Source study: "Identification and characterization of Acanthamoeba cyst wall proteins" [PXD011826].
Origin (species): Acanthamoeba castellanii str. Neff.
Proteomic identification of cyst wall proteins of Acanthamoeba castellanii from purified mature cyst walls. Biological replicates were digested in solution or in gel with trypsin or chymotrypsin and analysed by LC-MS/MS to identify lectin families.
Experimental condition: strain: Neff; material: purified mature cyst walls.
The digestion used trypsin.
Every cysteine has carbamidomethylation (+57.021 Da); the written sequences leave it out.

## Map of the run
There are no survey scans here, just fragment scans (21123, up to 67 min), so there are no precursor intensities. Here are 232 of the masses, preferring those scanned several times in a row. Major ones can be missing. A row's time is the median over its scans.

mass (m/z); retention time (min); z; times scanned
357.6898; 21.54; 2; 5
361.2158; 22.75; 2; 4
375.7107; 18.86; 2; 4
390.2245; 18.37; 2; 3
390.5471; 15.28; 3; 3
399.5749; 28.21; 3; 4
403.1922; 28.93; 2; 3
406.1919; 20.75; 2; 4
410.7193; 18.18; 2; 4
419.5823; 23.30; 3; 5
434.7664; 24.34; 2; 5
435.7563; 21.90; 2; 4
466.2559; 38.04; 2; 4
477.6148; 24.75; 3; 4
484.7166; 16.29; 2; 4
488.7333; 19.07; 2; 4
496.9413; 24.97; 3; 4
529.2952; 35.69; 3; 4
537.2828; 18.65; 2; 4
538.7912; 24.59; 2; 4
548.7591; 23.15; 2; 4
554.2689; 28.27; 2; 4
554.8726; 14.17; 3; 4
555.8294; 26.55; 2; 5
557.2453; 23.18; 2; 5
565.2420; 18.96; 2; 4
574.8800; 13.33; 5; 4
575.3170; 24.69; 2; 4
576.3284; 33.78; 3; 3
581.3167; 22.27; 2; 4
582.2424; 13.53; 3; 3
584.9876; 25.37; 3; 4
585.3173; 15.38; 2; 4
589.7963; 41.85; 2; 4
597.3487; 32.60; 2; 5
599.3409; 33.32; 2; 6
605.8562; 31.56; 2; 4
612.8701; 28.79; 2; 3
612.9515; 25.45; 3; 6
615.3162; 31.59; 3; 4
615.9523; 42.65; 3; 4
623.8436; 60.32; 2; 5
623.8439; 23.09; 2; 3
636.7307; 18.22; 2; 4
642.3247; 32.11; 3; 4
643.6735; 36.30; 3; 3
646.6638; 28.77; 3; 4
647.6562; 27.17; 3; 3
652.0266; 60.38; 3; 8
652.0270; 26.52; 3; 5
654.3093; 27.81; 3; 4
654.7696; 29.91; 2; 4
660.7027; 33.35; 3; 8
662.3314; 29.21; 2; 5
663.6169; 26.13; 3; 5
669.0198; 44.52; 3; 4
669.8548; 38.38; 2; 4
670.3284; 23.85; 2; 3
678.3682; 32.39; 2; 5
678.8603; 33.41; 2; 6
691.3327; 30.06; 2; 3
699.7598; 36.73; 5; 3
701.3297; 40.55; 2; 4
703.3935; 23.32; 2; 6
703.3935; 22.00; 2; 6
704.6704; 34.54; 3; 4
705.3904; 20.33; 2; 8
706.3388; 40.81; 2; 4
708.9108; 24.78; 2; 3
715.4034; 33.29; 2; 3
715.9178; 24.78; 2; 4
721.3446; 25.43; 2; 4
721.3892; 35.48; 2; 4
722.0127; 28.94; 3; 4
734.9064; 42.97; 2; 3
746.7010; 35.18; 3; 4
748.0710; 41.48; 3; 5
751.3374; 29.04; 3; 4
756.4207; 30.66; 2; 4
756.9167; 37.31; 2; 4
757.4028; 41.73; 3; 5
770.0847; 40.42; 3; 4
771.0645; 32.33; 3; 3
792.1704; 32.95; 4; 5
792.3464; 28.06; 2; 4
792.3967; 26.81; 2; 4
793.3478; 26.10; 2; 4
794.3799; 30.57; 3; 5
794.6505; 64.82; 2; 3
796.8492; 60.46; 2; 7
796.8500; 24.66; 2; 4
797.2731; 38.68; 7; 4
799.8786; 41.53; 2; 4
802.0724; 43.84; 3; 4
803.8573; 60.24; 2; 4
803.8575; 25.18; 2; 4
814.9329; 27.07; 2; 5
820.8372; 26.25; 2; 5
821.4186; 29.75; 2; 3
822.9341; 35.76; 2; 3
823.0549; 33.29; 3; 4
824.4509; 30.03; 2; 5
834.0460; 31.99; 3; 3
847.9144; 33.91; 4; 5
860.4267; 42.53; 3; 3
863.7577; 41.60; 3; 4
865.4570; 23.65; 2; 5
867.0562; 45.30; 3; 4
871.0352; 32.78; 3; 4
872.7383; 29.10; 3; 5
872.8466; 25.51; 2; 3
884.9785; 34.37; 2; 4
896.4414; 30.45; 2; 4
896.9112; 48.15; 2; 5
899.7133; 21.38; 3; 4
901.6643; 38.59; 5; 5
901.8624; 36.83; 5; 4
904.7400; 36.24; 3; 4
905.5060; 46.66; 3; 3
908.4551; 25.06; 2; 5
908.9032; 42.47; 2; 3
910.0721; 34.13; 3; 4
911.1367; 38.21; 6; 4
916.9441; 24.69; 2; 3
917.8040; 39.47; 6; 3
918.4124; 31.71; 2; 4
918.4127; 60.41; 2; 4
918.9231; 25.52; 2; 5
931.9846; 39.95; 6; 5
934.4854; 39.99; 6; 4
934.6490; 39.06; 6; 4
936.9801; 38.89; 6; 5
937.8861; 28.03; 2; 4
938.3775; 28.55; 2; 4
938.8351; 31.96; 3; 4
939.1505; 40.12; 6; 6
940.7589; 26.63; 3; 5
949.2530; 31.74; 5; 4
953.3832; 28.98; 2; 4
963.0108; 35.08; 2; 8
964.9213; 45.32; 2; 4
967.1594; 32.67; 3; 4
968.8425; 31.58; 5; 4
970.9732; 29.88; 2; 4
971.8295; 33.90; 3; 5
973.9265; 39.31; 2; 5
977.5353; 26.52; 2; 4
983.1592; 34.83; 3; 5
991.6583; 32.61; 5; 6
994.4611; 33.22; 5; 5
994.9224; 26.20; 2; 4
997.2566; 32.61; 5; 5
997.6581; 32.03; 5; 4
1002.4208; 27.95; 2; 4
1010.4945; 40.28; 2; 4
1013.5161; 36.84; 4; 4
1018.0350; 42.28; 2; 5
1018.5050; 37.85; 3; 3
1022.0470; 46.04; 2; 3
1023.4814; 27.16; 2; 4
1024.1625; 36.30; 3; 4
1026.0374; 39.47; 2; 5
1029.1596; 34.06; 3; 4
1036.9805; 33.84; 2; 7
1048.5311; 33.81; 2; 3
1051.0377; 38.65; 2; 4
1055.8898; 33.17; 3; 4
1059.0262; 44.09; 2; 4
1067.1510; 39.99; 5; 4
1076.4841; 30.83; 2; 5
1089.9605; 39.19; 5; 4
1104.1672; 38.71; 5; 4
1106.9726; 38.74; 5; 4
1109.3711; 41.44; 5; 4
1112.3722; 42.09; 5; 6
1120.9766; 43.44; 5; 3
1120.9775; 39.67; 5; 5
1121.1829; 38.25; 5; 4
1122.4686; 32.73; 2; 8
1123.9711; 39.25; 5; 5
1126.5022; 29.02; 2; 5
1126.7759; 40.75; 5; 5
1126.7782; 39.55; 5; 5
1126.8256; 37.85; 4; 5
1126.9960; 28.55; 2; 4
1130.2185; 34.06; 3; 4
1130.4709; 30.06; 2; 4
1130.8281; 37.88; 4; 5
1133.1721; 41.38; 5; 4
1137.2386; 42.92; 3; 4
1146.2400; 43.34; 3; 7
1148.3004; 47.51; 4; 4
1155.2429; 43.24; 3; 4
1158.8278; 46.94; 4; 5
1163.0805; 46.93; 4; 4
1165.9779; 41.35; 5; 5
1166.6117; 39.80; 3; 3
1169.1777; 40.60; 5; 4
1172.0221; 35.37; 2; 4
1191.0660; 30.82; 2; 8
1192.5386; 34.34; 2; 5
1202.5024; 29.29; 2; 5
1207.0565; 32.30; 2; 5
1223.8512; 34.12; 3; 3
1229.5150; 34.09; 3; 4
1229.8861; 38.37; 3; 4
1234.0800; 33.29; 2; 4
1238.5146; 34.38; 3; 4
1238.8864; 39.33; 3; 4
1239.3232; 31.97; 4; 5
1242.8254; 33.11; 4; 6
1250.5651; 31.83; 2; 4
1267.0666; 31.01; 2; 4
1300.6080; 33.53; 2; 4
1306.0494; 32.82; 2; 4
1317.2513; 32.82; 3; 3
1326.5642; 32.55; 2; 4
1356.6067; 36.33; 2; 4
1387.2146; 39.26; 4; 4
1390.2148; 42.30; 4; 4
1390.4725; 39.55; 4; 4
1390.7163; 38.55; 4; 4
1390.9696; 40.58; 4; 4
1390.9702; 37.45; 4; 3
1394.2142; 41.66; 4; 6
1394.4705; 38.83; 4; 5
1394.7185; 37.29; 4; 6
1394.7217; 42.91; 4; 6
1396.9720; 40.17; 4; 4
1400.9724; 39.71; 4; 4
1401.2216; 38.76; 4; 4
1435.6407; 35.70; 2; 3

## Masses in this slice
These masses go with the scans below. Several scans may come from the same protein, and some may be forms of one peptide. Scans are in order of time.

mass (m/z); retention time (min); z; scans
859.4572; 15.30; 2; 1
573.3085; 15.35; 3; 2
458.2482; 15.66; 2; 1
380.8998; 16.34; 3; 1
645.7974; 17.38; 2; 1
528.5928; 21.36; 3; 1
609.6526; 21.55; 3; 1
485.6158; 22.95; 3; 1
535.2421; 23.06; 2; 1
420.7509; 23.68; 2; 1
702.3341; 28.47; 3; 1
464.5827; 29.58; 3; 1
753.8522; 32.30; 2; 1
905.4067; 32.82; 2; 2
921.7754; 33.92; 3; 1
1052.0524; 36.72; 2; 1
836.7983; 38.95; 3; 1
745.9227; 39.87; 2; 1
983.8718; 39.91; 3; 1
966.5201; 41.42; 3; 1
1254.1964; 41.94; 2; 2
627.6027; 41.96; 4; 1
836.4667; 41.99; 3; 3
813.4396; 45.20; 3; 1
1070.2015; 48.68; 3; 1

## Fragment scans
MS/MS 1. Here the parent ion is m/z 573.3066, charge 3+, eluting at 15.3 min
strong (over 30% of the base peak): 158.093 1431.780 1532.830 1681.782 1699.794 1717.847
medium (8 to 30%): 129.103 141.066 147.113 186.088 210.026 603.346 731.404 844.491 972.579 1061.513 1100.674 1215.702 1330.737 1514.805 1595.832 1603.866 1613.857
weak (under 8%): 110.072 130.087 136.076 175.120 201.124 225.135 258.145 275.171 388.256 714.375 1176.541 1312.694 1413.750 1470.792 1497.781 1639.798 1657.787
Top hit: NATTDDKKLQSQLQK - very strong, 99%
Labelled peaks:
129.103: y1-H2O
130.087: y1-NH3
147.113: y1
158.093: a2
186.088: b2
258.145: y2-NH3
275.171: y2
388.256: y3
603.346: y5
714.375: y6-NH3
731.404: y6
844.491: y7
972.579: y8
1100.674: y9
1215.702: y10
1330.737: y11
1431.780: y12
1514.805: y13-H2O
1532.830: y13
1603.866: y14

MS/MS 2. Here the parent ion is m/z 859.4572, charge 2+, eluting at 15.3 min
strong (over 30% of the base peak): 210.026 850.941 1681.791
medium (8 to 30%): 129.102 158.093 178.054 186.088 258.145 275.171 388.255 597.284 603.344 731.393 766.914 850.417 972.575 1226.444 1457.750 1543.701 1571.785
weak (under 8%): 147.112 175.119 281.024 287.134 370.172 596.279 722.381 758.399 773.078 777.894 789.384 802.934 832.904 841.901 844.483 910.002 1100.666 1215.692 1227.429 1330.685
Same neutral mass as scan 1, in a different charge state and at about the same time. Shared peaks include scan 1's y2, y3, y5, y6, y7, y8, y9 and y10.
Top hit: NATTDDKKLQSQLQK - very strong, 99%
Labelled peaks:
129.102: y1-H2O
147.112: y1
158.093: a2
186.088: b2
258.145: y2-NH3
275.171: y2
287.134: b3
370.172: b4-H2O
388.255: y3
603.344: y5
722.381: b13++
731.393: y6
758.399: y13-NH3++
766.914: y13++
777.894: b14-NH3++
844.483: y7
850.941: p-NH3++
972.575: y8
1100.666: y9
1215.692: y10
1330.685: b12
1571.785: b14

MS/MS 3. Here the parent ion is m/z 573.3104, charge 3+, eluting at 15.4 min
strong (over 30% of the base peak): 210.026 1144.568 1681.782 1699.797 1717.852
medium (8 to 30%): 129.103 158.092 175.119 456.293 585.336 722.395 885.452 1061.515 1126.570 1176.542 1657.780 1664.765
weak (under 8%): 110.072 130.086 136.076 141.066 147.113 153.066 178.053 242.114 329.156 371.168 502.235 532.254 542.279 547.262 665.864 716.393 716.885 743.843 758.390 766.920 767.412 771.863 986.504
Top hit: NATTDDKKLQSQLQK - strong, 90%
Labelled peaks:
129.103: y1-H2O
130.086: y1-NH3
147.113: y1
158.092: a2
585.336: y5-H2O
665.864: y11++
716.393: y12++
758.390: y13-NH3++
766.920: y13++

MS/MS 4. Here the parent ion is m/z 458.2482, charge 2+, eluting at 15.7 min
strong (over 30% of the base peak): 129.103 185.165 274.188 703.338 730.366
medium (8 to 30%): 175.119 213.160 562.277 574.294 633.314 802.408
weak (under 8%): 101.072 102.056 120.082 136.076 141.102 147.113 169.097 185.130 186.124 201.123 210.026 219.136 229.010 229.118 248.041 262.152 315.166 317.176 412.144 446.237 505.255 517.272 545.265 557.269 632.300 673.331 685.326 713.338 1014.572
Top hit: LVEGAGDVR - very strong, 99%
Labelled peaks:
102.056: imm(E)
175.119: y1
185.165: a2
201.123: internal VE-CO
213.160: b2
229.118: internal VE
274.188: y2
446.237: y4
517.272: y5
557.269: y6-NH3
574.294: y6
685.326: y7-H2O
703.338: y7
802.408: y8

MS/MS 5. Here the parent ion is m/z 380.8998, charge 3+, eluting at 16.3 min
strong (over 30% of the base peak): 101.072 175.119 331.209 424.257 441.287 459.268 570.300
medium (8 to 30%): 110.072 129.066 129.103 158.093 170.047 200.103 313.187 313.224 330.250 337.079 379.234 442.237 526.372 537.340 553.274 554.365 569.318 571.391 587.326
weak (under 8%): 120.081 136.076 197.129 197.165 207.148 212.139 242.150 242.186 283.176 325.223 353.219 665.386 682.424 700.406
Top hit: KLAQLQQGVR - very strong, 99%
Labelled peaks:
101.072: imm(Q)
158.093: y1-NH3
175.119: y1
200.103: internal AQ
212.139: b4-H2O++
242.150: internal QL
242.186: b2
313.187: internal LAQ
313.224: b3
331.209: y3
424.257: b4-NH3
441.287: b4
442.237: y4-NH3
459.268: y4
526.372: a5
537.340: b5-NH3
554.365: b5
570.300: y5-NH3
587.326: y5
682.424: b6
700.406: y6

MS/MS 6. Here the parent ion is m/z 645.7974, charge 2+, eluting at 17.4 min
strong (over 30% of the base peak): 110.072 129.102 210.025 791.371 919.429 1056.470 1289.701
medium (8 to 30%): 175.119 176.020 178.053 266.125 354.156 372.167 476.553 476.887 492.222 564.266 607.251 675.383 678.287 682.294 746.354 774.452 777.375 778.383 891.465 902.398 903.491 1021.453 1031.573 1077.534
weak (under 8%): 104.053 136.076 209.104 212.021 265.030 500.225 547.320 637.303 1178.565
Top hit: YAHQLADMGER - very strong, 99%
Labelled peaks:
104.053: imm(M)
110.072: imm(H)
136.076: imm(Y)
175.119: y1
209.104: internal AH
266.125: internal HQ
354.156: b3-H2O
372.167: b3
492.222: y4
500.225: b4
564.266: y10++
607.251: y5
678.287: y6
791.371: y7
902.398: y8-NH3
919.429: y8

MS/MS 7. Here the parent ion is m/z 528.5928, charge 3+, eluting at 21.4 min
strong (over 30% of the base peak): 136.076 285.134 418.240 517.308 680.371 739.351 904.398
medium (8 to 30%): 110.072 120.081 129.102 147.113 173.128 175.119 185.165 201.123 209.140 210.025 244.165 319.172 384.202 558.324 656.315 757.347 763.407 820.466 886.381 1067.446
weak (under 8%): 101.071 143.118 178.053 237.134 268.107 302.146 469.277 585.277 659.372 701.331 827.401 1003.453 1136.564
Top hit: FHVGSGATM[Oxidation]YVVSGR - very strong, 99%
Labelled peaks:
110.072: imm(H)
120.081: imm(F)
136.076: imm(Y)
175.119: y1
209.140: internal HV-CO
237.134: internal HV
285.134: b2
302.146: y3-NH3
319.172: y3
384.202: b3
418.240: y4
517.308: y5
585.277: b6
656.315: b7
680.371: y6
739.351: b8-H2O
763.407: y7-CH4SO
827.401: y7
886.381: b9-H2O
904.398: b9
1136.564: y12-CH4SO

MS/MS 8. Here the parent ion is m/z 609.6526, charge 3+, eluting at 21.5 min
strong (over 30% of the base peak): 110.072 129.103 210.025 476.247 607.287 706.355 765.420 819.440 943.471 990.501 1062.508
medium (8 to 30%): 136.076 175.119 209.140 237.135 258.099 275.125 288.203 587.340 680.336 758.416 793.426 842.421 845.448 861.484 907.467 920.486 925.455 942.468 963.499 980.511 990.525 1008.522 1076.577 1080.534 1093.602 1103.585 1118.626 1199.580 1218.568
Top hit: HVKEEGINTLVMGNTGK - very strong, 99%
Labelled peaks:
110.072: imm(H)
129.103: y1-H2O
209.140: a2
237.135: b2
476.247: y5
607.287: y6
680.336: b6
706.355: y7
793.426: b7
819.440: y8
845.448: y16++
907.467: b8
920.486: y9
990.501: b9-H2O
1103.585: b10-H2O

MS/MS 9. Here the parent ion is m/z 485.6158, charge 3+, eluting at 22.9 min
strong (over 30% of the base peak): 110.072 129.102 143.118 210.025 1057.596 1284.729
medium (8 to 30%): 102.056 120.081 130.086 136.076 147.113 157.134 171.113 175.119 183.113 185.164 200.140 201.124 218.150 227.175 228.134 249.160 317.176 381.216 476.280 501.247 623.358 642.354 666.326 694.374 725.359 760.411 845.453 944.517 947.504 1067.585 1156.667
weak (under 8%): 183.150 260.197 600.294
Top hit: AVGAVIVNRVEEAK - very strong, 99%
Labelled peaks:
102.056: imm(E)
129.102: y1-H2O
130.086: y1-NH3
143.118: a2
147.113: y1
171.113: b2
200.140: a3
201.124: y2-NH3
218.150: y2
228.134: b3
845.453: y7
944.517: y8
1057.596: y9
1156.667: y10
1284.729: y12

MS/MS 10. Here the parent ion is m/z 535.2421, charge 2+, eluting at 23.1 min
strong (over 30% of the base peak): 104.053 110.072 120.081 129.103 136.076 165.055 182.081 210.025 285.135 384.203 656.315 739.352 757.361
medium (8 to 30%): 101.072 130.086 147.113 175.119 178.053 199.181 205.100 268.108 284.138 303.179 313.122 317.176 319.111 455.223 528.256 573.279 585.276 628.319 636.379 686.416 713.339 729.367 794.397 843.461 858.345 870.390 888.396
Compared with scan 7, this peptide measures about 514.29 Da lighter. Shared peaks include scan 7's b2, b3, b6 and b7. Shifted by that mass: that scan's y7 to 313.122 (y2 here).
Top hit: FHVGSGATMY - very strong, 99%
Labelled peaks:
104.053: imm(M)
110.072: imm(H)
120.081: imm(F)
136.076: imm(Y)
182.081: y1
284.138: b6-H2O++
285.135: b2
313.122: y2
384.203: b3
528.256: b5
585.276: b6
628.319: a7
656.315: b7
729.367: a8
739.352: b8-H2O
757.361: b8
870.390: b9-H2O
888.396: b9

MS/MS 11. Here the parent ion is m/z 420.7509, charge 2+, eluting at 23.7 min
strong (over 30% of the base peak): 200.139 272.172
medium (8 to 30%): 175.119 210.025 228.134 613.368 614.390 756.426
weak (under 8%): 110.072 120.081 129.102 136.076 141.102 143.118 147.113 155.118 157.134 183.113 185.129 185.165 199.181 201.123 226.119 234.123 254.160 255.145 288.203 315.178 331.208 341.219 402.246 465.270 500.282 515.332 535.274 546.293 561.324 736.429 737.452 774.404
Top hit: NILLDPR - strong, 85%
Labelled peaks:
175.119: y1
200.139: a2
228.134: b2
254.160: y2-H2O
255.145: y2-NH3
272.172: y2
341.219: b3
500.282: y4
613.368: y5

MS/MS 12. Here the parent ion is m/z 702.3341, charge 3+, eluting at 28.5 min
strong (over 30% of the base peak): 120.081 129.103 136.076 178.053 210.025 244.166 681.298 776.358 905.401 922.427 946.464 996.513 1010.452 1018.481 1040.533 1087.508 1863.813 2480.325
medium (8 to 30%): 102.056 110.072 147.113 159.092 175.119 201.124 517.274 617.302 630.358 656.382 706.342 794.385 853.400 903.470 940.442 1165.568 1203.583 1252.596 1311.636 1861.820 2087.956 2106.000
Top hit: KIGDEYFSFIEDCKEPK - very strong, 99%
Labelled peaks:
102.056: imm(E)
120.081: imm(F)
129.103: y1-H2O
136.076: imm(Y)
147.113: y1
244.166: y2
706.342: b6
776.358: y6
853.400: b7
905.401: y7
922.427: b8-H2O
940.442: b8
1018.481: y8
1087.508: b9
1165.568: y9
1252.596: y10
1311.636: b11-H2O
1861.820: b15
1863.813: y15

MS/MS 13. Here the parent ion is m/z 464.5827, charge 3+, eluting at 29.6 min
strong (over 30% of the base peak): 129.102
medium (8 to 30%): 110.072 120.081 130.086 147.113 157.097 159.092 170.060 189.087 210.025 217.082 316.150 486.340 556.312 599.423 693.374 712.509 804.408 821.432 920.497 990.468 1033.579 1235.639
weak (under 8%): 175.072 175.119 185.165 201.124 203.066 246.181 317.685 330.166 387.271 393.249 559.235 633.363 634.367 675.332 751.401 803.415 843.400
Top hit: GVSDLVQHYFVK - very strong, 99%
Labelled peaks:
110.072: imm(H)
120.081: imm(F)
129.102: a2
130.086: y1-NH3
147.113: y1
157.097: b2
175.072: internal SD-CO
203.066: internal SD
246.181: y2
316.150: internal SDL
393.249: y3
556.312: y4
693.374: y5
804.408: y6-NH3
821.432: y6
920.497: y7
1033.579: y8
1235.639: y10

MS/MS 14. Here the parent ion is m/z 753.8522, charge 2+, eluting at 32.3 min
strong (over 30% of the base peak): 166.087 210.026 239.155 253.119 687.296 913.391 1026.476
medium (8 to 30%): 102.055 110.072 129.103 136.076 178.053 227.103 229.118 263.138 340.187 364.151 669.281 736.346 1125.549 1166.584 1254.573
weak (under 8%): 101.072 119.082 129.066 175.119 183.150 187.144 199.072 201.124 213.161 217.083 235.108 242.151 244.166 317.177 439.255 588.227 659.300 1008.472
Top hit: KGGDDDVPELVESF - very strong, 99%
Labelled peaks:
102.055: imm(E)
166.087: y1
199.072: internal ES-H2O
201.124: internal VE-CO
213.161: internal LV
217.083: internal ES
227.103: internal PE
229.118: internal VE
235.108: y2-H2O
253.119: y2
340.187: internal PEL
364.151: y3-H2O
439.255: internal VPEL
588.227: b6
659.300: a7
669.281: b7-H2O
687.296: b7
913.391: b9
1008.472: b10-H2O
1026.476: b10
1125.549: b11

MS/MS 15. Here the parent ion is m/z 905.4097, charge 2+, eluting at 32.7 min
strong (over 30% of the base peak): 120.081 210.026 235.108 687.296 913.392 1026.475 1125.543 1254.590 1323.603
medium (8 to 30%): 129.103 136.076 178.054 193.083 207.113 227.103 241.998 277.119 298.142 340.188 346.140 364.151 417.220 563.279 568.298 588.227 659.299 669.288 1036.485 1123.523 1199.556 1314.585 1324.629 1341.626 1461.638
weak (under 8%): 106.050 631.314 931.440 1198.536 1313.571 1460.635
Compared with scan 14, this peptide measures about 303.12 Da heavier. The peaks in common include scan 14's b6, b7, b9, b10 and b11.
Top hit: KGGDDDVPELVESFESS - very strong, 99%
Labelled peaks:
106.050: y1
120.081: imm(F)
193.083: y2
207.113: internal SF-CO
227.103: internal PE
235.108: internal SF
277.119: internal FE
340.188: internal PEL
346.140: internal ESF-H2O
364.151: internal ESF
563.279: b11++
568.298: internal PELVE
588.227: b6
659.299: a7
669.288: b7-H2O
687.296: b7
913.392: b9
1026.475: b10
1123.523: y10
1125.543: b11
1254.590: b12
1323.603: b13-H2O
1341.626: b13

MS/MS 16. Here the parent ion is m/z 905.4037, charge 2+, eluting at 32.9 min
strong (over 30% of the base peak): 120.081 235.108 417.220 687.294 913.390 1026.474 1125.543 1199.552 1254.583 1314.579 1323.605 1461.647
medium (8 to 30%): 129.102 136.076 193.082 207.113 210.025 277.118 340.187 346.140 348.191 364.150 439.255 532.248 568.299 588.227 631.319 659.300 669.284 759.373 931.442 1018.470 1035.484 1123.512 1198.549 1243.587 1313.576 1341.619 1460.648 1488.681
The same precursor as scan 15 and at about the same time. Shared peaks include that scan's b7, b9, b10, b11, b12, b13, y2 and y10.
Top hit: KGGDDDVPELVESFESS - very strong, 99%
Labelled peaks:
120.081: imm(F)
193.082: y2
277.118: internal FE
340.187: internal PEL
346.140: internal ESF-H2O
364.150: internal ESF
439.255: internal VPEL
568.299: internal PELVE
588.227: b6
659.300: a7
669.284: b7-H2O
687.294: b7
913.390: b9
1026.474: b10
1123.512: y10
1125.543: b11
1254.583: b12
1323.605: b13-H2O
1341.619: b13
1488.681: b14
Further peaks fit a co-eluting peptide: YAIFDYEFQVDGGQR, charge 2, m/z 904.42; its peaks: b2 235.108, b3 348.191, y4 417.220, y5 532.248, y6 631.319, y7 759.373, y9 1035.484, y10 1198.549, y11 1313.576, y12 1460.648

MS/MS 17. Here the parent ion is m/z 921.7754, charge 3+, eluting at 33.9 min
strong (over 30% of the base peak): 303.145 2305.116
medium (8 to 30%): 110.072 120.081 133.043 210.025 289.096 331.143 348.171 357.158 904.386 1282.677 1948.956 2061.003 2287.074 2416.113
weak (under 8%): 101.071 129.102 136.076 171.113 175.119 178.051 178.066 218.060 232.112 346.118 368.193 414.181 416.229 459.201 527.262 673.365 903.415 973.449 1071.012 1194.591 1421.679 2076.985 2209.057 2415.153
Top hit: LGCQPMQGIEEVNLYKDDGTVIHF - strong, 90%
Labelled peaks:
101.071: imm(Q)
110.072: imm(H)
120.081: imm(F)
133.043: imm(C(cam))
136.076: imm(Y)
171.113: b2
218.060: internal GC
289.096: internal CQ
303.145: y2
331.143: b3
346.118: internal GCQ
357.158: internal QPM
414.181: internal PMQG
416.229: y3
459.201: b4
527.262: internal PMQGI
673.365: y6
903.415: y8
1194.591: y10
1948.956: y17
2287.074: y20-H2O
2305.116: y20
2415.153: y21-H2O
2416.113: y21-NH3

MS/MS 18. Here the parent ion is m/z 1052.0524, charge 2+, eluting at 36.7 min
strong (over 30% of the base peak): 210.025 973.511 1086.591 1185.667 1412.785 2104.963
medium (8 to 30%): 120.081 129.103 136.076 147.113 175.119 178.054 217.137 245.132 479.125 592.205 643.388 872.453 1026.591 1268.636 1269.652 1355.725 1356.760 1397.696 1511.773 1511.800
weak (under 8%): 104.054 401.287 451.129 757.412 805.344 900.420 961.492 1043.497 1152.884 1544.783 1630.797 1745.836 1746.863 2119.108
Top hit: MILDSMGGIVLTNDGNAILR - very strong, 99%
Labelled peaks:
104.054: imm(M)
175.119: y1
217.137: a2
245.132: b2
401.287: y3
643.388: y6
872.453: y8
973.511: y9
1086.591: y10
1185.667: y11
1412.785: y14

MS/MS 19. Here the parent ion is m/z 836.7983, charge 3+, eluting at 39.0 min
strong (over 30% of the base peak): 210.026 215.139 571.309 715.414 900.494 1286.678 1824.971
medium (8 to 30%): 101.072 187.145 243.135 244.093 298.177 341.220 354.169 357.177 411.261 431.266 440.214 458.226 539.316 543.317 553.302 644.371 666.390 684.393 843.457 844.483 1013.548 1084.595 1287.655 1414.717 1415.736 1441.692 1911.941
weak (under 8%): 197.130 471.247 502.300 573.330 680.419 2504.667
Top hit: TIQDIIPSLLQN[Deamidated]SALGQAAAAAAAAK - strong, 85%; alternatively TIQDIIPSLLQNSALGQAAAAAAAAK at M+1 - very weak, 5%
Labelled peaks (first sequence):
101.072: imm(Q)
187.145: a2
197.130: b2-H2O
215.139: b2
243.135: y6-NH3++
244.093: internal QD
298.177: internal IPS
357.177: internal IQD
411.261: internal IIPS
431.266: y5
440.214: b4-H2O
458.226: b4
502.300: y6
539.316: internal PSLLQ
543.317: a5
553.302: b5-H2O
571.309: b5
573.330: y7
644.371: y8
666.390: b6-H2O
684.393: b6
715.414: y9
843.457: y10
900.494: y11
1084.595: y13
1286.678: y15
1414.717: y16
1824.971: y20

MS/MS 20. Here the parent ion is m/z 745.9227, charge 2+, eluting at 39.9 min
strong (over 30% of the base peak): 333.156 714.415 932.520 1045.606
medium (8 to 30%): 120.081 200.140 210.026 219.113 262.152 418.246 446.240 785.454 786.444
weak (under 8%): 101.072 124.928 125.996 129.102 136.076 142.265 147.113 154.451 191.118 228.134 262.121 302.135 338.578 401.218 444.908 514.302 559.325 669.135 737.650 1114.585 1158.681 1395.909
Top hit: AFNIIFAPLIESR - very strong, 99%
Labelled peaks:
120.081: imm(F)
191.118: a2
200.140: internal NI-CO
219.113: b2
228.134: internal NI
262.121: internal FN
262.152: y2
333.156: b3
418.246: a4
446.240: b4
514.302: y9-H2O++
559.325: b5
714.415: y6
785.454: y7
932.520: y8
1045.606: y9
1158.681: y10

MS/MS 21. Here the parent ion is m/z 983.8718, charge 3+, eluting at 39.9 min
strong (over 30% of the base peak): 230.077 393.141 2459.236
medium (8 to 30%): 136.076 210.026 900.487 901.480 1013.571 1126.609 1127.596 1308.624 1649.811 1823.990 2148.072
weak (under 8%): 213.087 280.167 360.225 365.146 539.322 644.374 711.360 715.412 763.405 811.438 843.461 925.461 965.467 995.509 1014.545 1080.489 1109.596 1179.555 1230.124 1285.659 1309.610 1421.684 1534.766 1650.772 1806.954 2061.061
Relative to scan 19, the neutral mass is about 441.22 Da heavier. The peaks in common include scan 19's y8, y9, y10 and y11.
Top hit: AENKTIQDIIPSLLQNSALGQAAAAAAAAK - weak, 60%
Labelled peaks:
360.225: y4
539.322: internal PSLLQ
644.374: y8
715.412: y9
843.461: y10
900.487: y11
995.509: b9-H2O
1013.571: y12
1109.596: b10-NH3
1126.609: b10
1806.954: y20-NH3
1823.990: y20
Further peaks fit a co-eluting peptide: DNYVPDVSALQVDLIEVDSDTKDMLR, charge 3, m/z 984.15; its peaks: b2 230.077, b3 393.141, y8 965.467, y12 1421.684, y13 1534.766, y14 1649.811, y18 2061.061, y19 2148.072, y22 2459.236

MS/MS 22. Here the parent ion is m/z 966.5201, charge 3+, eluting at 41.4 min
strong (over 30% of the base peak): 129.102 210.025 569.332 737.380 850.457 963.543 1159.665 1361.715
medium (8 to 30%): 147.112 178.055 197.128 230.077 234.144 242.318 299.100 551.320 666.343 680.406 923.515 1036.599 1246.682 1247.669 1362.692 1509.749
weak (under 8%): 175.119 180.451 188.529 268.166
Top hit: DLKPENLLLANDSIDSPVLLADFGLSK - very strong, 99%
Labelled peaks:
129.102: y1-H2O
147.112: y1
197.128: internal PV
230.077: internal ND
234.144: y2
551.320: y5
666.343: y6
737.380: y7
850.457: y8
923.515: b8
963.543: y9
1036.599: b9
1159.665: y11
1246.682: y12
1247.669: b23++
1361.715: y13

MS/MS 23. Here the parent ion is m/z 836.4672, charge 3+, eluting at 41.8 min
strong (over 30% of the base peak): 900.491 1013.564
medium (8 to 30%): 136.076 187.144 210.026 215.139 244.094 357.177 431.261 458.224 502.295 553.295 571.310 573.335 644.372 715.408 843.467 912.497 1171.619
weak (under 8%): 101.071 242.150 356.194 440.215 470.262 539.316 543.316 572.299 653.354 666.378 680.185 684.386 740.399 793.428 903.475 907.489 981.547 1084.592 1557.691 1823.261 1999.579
Compared with scan 19, the neutral mass is about 0.99 Da lighter. Shared peaks include that scan's y5, y6, y7, y8, y9, y10, y11 and y13.
Top hit: TIQDIIPSLLQNSALGQAAAAAAAAK - very strong, 99%
Labelled peaks:
101.071: imm(Q)
187.144: a2
215.139: b2
242.150: internal IQ
244.094: internal QD
356.194: internal LQN
357.177: internal IQD
431.261: y5
440.215: b4-H2O
458.224: b4
470.262: internal IQDI
502.295: y6
539.316: internal PSLLQ
543.316: a5
553.295: b5-H2O
571.310: b5
573.335: y7
644.372: y8
666.378: b6-H2O
684.386: b6
715.408: y9
843.467: y10
900.491: y11
912.497: y20++
981.547: b9
1013.564: y12
1084.592: y13

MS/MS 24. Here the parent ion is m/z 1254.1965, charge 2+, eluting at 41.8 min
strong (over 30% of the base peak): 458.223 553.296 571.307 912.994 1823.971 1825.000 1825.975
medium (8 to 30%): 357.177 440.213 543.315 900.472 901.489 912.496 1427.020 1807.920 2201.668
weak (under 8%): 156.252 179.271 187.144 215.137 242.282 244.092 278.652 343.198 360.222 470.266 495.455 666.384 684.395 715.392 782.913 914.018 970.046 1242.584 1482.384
The same neutral mass as scan 23, at another charge and at about the same time. Recurring here: that scan's b2, b4, b5, b6, y9, y11 and y20++.
Top hit: TIQDIIPSLLQNSALGQAAAAAAAAK - weak, 60%
Labelled peaks:
187.144: a2
215.137: b2
244.092: internal QD
343.198: b3
357.177: internal IQD
360.222: y4
440.213: b4-H2O
458.223: b4
543.315: a5
553.296: b5-H2O
571.307: b5
666.384: b6-H2O
684.395: b6
715.392: y9
900.472: y11
912.496: y20++
1823.971: y20

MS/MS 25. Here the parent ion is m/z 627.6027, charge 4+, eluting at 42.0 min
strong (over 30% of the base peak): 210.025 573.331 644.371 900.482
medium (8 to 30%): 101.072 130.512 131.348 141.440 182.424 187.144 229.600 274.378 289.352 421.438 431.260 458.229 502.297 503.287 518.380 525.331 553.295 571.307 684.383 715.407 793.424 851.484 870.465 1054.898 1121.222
Same neutral mass as scan 23, at another charge and at about the same time. The peaks in common include scan 23's b5, b6, y5, y6, y7, y8, y9 and y11.
Top hit: TIQDIIPSLLQNSALGQAAAAAAAAK - strong, 90%
Labelled peaks:
101.072: imm(Q)
187.144: a2
431.260: y5
502.297: y6
553.295: b5-H2O
571.307: b5
573.331: y7
644.371: y8
684.383: b6
715.407: y9
900.482: y11

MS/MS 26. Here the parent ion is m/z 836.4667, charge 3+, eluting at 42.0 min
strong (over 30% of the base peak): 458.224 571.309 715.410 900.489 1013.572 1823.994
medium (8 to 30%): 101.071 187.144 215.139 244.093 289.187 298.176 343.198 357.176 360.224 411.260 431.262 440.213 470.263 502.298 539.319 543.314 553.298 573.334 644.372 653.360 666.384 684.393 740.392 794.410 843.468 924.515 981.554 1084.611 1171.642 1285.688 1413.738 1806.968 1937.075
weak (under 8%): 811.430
The same precursor as scan 23 and at about the same time. Recurring here: scan 23's y6, y7, y8, y9, y10, y11, y12 and y13.
Top hit: TIQDIIPSLLQNSALGQAAAAAAAAK - very strong, 99%
Labelled peaks:
101.071: imm(Q)
187.144: a2
215.139: b2
244.093: internal QD
289.187: y3
298.176: internal IPS
343.198: b3
357.176: internal IQD
360.224: y4
411.260: internal IIPS
431.262: y5
440.213: b4-H2O
458.224: b4
470.263: internal IQDI
502.298: y6
539.319: internal PSLLQ
543.314: a5
553.298: b5-H2O
571.309: b5
573.334: y7
644.372: y8
653.360: internal PSLLQN
666.384: b6-H2O
684.393: b6
715.410: y9
843.468: y10
900.489: y11
981.554: b9
1013.572: y12
1084.611: y13
1171.642: y14
1285.688: y15
1413.738: y16
1806.968: y20-NH3
1823.994: y20
1937.075: y21

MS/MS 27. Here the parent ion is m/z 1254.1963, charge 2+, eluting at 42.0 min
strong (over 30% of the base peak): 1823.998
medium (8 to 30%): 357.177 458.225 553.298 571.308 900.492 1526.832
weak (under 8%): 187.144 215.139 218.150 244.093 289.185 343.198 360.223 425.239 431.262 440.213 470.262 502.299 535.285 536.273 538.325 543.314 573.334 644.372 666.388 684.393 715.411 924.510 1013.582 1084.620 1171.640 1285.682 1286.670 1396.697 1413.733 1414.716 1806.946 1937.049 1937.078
Same neutral mass as scan 26, in a different charge state and at about the same time. The peaks in common include that scan's y11, y12, y13, y14, y15, y16, y20 and y21.
Top hit: TIQDIIPSLLQNSALGQAAAAAAAAK - very strong, 99%
Labelled peaks:
187.144: a2
215.139: b2
218.150: y2
244.093: internal QD
289.185: y3
343.198: b3
357.177: internal IQD
360.223: y4
431.262: y5
440.213: b4-H2O
458.225: b4
470.262: internal IQDI
502.299: y6
543.314: a5
553.298: b5-H2O
571.308: b5
573.334: y7
644.372: y8
666.388: b6-H2O
684.393: b6
715.411: y9
900.492: y11
1013.582: y12
1084.620: y13
1171.640: y14
1285.682: y15
1413.733: y16
1526.832: y17
1823.998: y20
1937.078: y21

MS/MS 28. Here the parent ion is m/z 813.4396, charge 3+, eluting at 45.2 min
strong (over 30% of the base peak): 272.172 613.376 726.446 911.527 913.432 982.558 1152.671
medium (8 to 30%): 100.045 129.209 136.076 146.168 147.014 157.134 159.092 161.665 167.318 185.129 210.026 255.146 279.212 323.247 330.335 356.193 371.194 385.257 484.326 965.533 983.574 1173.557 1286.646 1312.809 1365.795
Top hit: AIEGVEQWPYIAVANALEVIPR - very strong, 99%
Labelled peaks:
136.076: imm(Y)
157.134: a2
159.092: imm(W)
185.129: b2
255.146: y2-NH3
272.172: y2
356.193: internal AVAN
371.194: b4
385.257: y3
484.326: y4
613.376: y5
726.446: y6
911.527: y8
913.432: b8
965.533: y9-NH3
982.558: y9
1152.671: y11
1173.557: b10
1286.646: b11

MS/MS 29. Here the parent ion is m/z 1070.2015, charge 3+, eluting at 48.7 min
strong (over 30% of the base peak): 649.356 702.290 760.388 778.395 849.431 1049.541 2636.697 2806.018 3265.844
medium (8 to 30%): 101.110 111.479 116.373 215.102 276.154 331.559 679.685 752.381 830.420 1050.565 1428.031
Top hit: TQDEEVGDGTTSVIILAGEMLTVAEPYLEK - weak, 60%
Labelled peaks:
276.154: y2
649.356: y5
702.290: b6
760.388: y6-H2O
778.395: y6
849.431: y7
1049.541: y9

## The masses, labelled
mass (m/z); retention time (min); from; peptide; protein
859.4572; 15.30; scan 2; NATTDDKKLQSQLQK; Nascent polypeptide-associated complex subunit beta (L8HE68)
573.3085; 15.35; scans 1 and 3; NATTDDKKLQSQLQK; Nascent polypeptide-associated complex subunit beta (L8HE68)
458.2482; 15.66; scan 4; LVEGAGDVR; Universal stress domain containing protein (L8HFV6)
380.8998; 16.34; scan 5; KLAQLQQGVR; Nascent polypeptide-associated complex subunit beta (L8HE68)
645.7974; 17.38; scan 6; YAHQLADMGER; Universal stress domain containing protein (L8HFV6)
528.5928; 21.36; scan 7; FHVGSGATM[Oxidation]YVVSGR; Nascent polypeptide-associated complex subunit beta (L8HE68)
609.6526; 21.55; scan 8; HVKEEGINTLVMGNTGK; Universal stress domain containing protein (L8HFV6)
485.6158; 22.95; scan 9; AVGAVIVNRVEEAK; T-complex protein 1 subunit gamma (L8GYS4)
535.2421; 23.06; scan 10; FHVGSGATMY; Nascent polypeptide-associated complex subunit beta (L8HE68)
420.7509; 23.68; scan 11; NILLDPR; T-complex protein 1 subunit gamma (L8GYS4)
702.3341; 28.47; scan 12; KIGDEYFSFIEDCKEPK; T-complex protein 1 subunit gamma (L8GYS4)
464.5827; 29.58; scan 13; GVSDLVQHYFVK; T-complex protein 1 subunit gamma (L8GYS4)
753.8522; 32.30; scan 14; KGGDDDVPELVESF; Nascent polypeptide-associated complex subunit beta (L8HE68)
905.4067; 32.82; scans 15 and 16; KGGDDDVPELVESFESS; Nascent polypeptide-associated complex subunit beta (L8HE68)
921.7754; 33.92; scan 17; LGCQPMQGIEEVNLYKDDGTVIHF; Nascent polypeptide-associated complex subunit beta (L8HE68)
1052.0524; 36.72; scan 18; MILDSMGGIVLTNDGNAILR; T-complex protein 1 subunit gamma (L8GYS4)
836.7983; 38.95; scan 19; TIQDIIPSLLQN[Deamidated]SALGQAAAAAAAAK; Nascent polypeptide-associated complex subunit beta (L8HE68)
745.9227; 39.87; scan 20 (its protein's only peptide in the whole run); AFNIIFAPLIESR; Protein kinase domain containing protein (L8HK30) (rests on one peptide)
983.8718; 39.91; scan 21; AENKTIQDIIPSLLQNSALGQAAAAAAAAK (uncertain); Nascent polypeptide-associated complex subunit beta (L8HE68), if the peptide is right
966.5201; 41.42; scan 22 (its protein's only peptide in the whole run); DLKPENLLLANDSIDSPVLLADFGLSK; Camk2b protein (L8H5H0) (rests on one peptide)
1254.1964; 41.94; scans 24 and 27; TIQDIIPSLLQNSALGQAAAAAAAAK; Nascent polypeptide-associated complex subunit beta (L8HE68)
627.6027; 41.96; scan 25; TIQDIIPSLLQNSALGQAAAAAAAAK; Nascent polypeptide-associated complex subunit beta (L8HE68)
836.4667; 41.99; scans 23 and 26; TIQDIIPSLLQNSALGQAAAAAAAAK; Nascent polypeptide-associated complex subunit beta (L8HE68)
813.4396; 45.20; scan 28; AIEGVEQWPYIAVANALEVIPR; T-complex protein 1 subunit gamma (L8GYS4)
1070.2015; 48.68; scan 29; TQDEEVGDGTTSVIILAGEMLTVAEPYLEK (uncertain); T-complex protein 1 subunit gamma (L8GYS4), if the peptide is right

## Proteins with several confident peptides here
- Scans 1, 2, 3, 5, 7, 10, 14, 15, 16, 17, 19, 23, 25, 26 and 27: 8 peptides of Nascent polypeptide-associated complex subunit beta (ACA1_071440, L8HE68). These scans cover residues 5-14, 32-70, 75-89 and 94-136 of its 136 residues. Scans 21 and 24 may belong here too.
- Scans 4, 6 and 8: 3 peptides of Universal stress domain containing protein (ACA1_072150, L8HFV6). These scans cover residues 47-57, 149-157 and 163-179 of its 206 residues.
- Scans 9, 11, 12, 13, 18 and 28: 6 peptides of T-complex protein 1 subunit gamma (ACA1_064700, L8GYS4). These scans cover residues 47-66, 293-304, 324-337, 352-368, 398-404 and 426-447 of its 530 residues. Scan 29 may belong here too.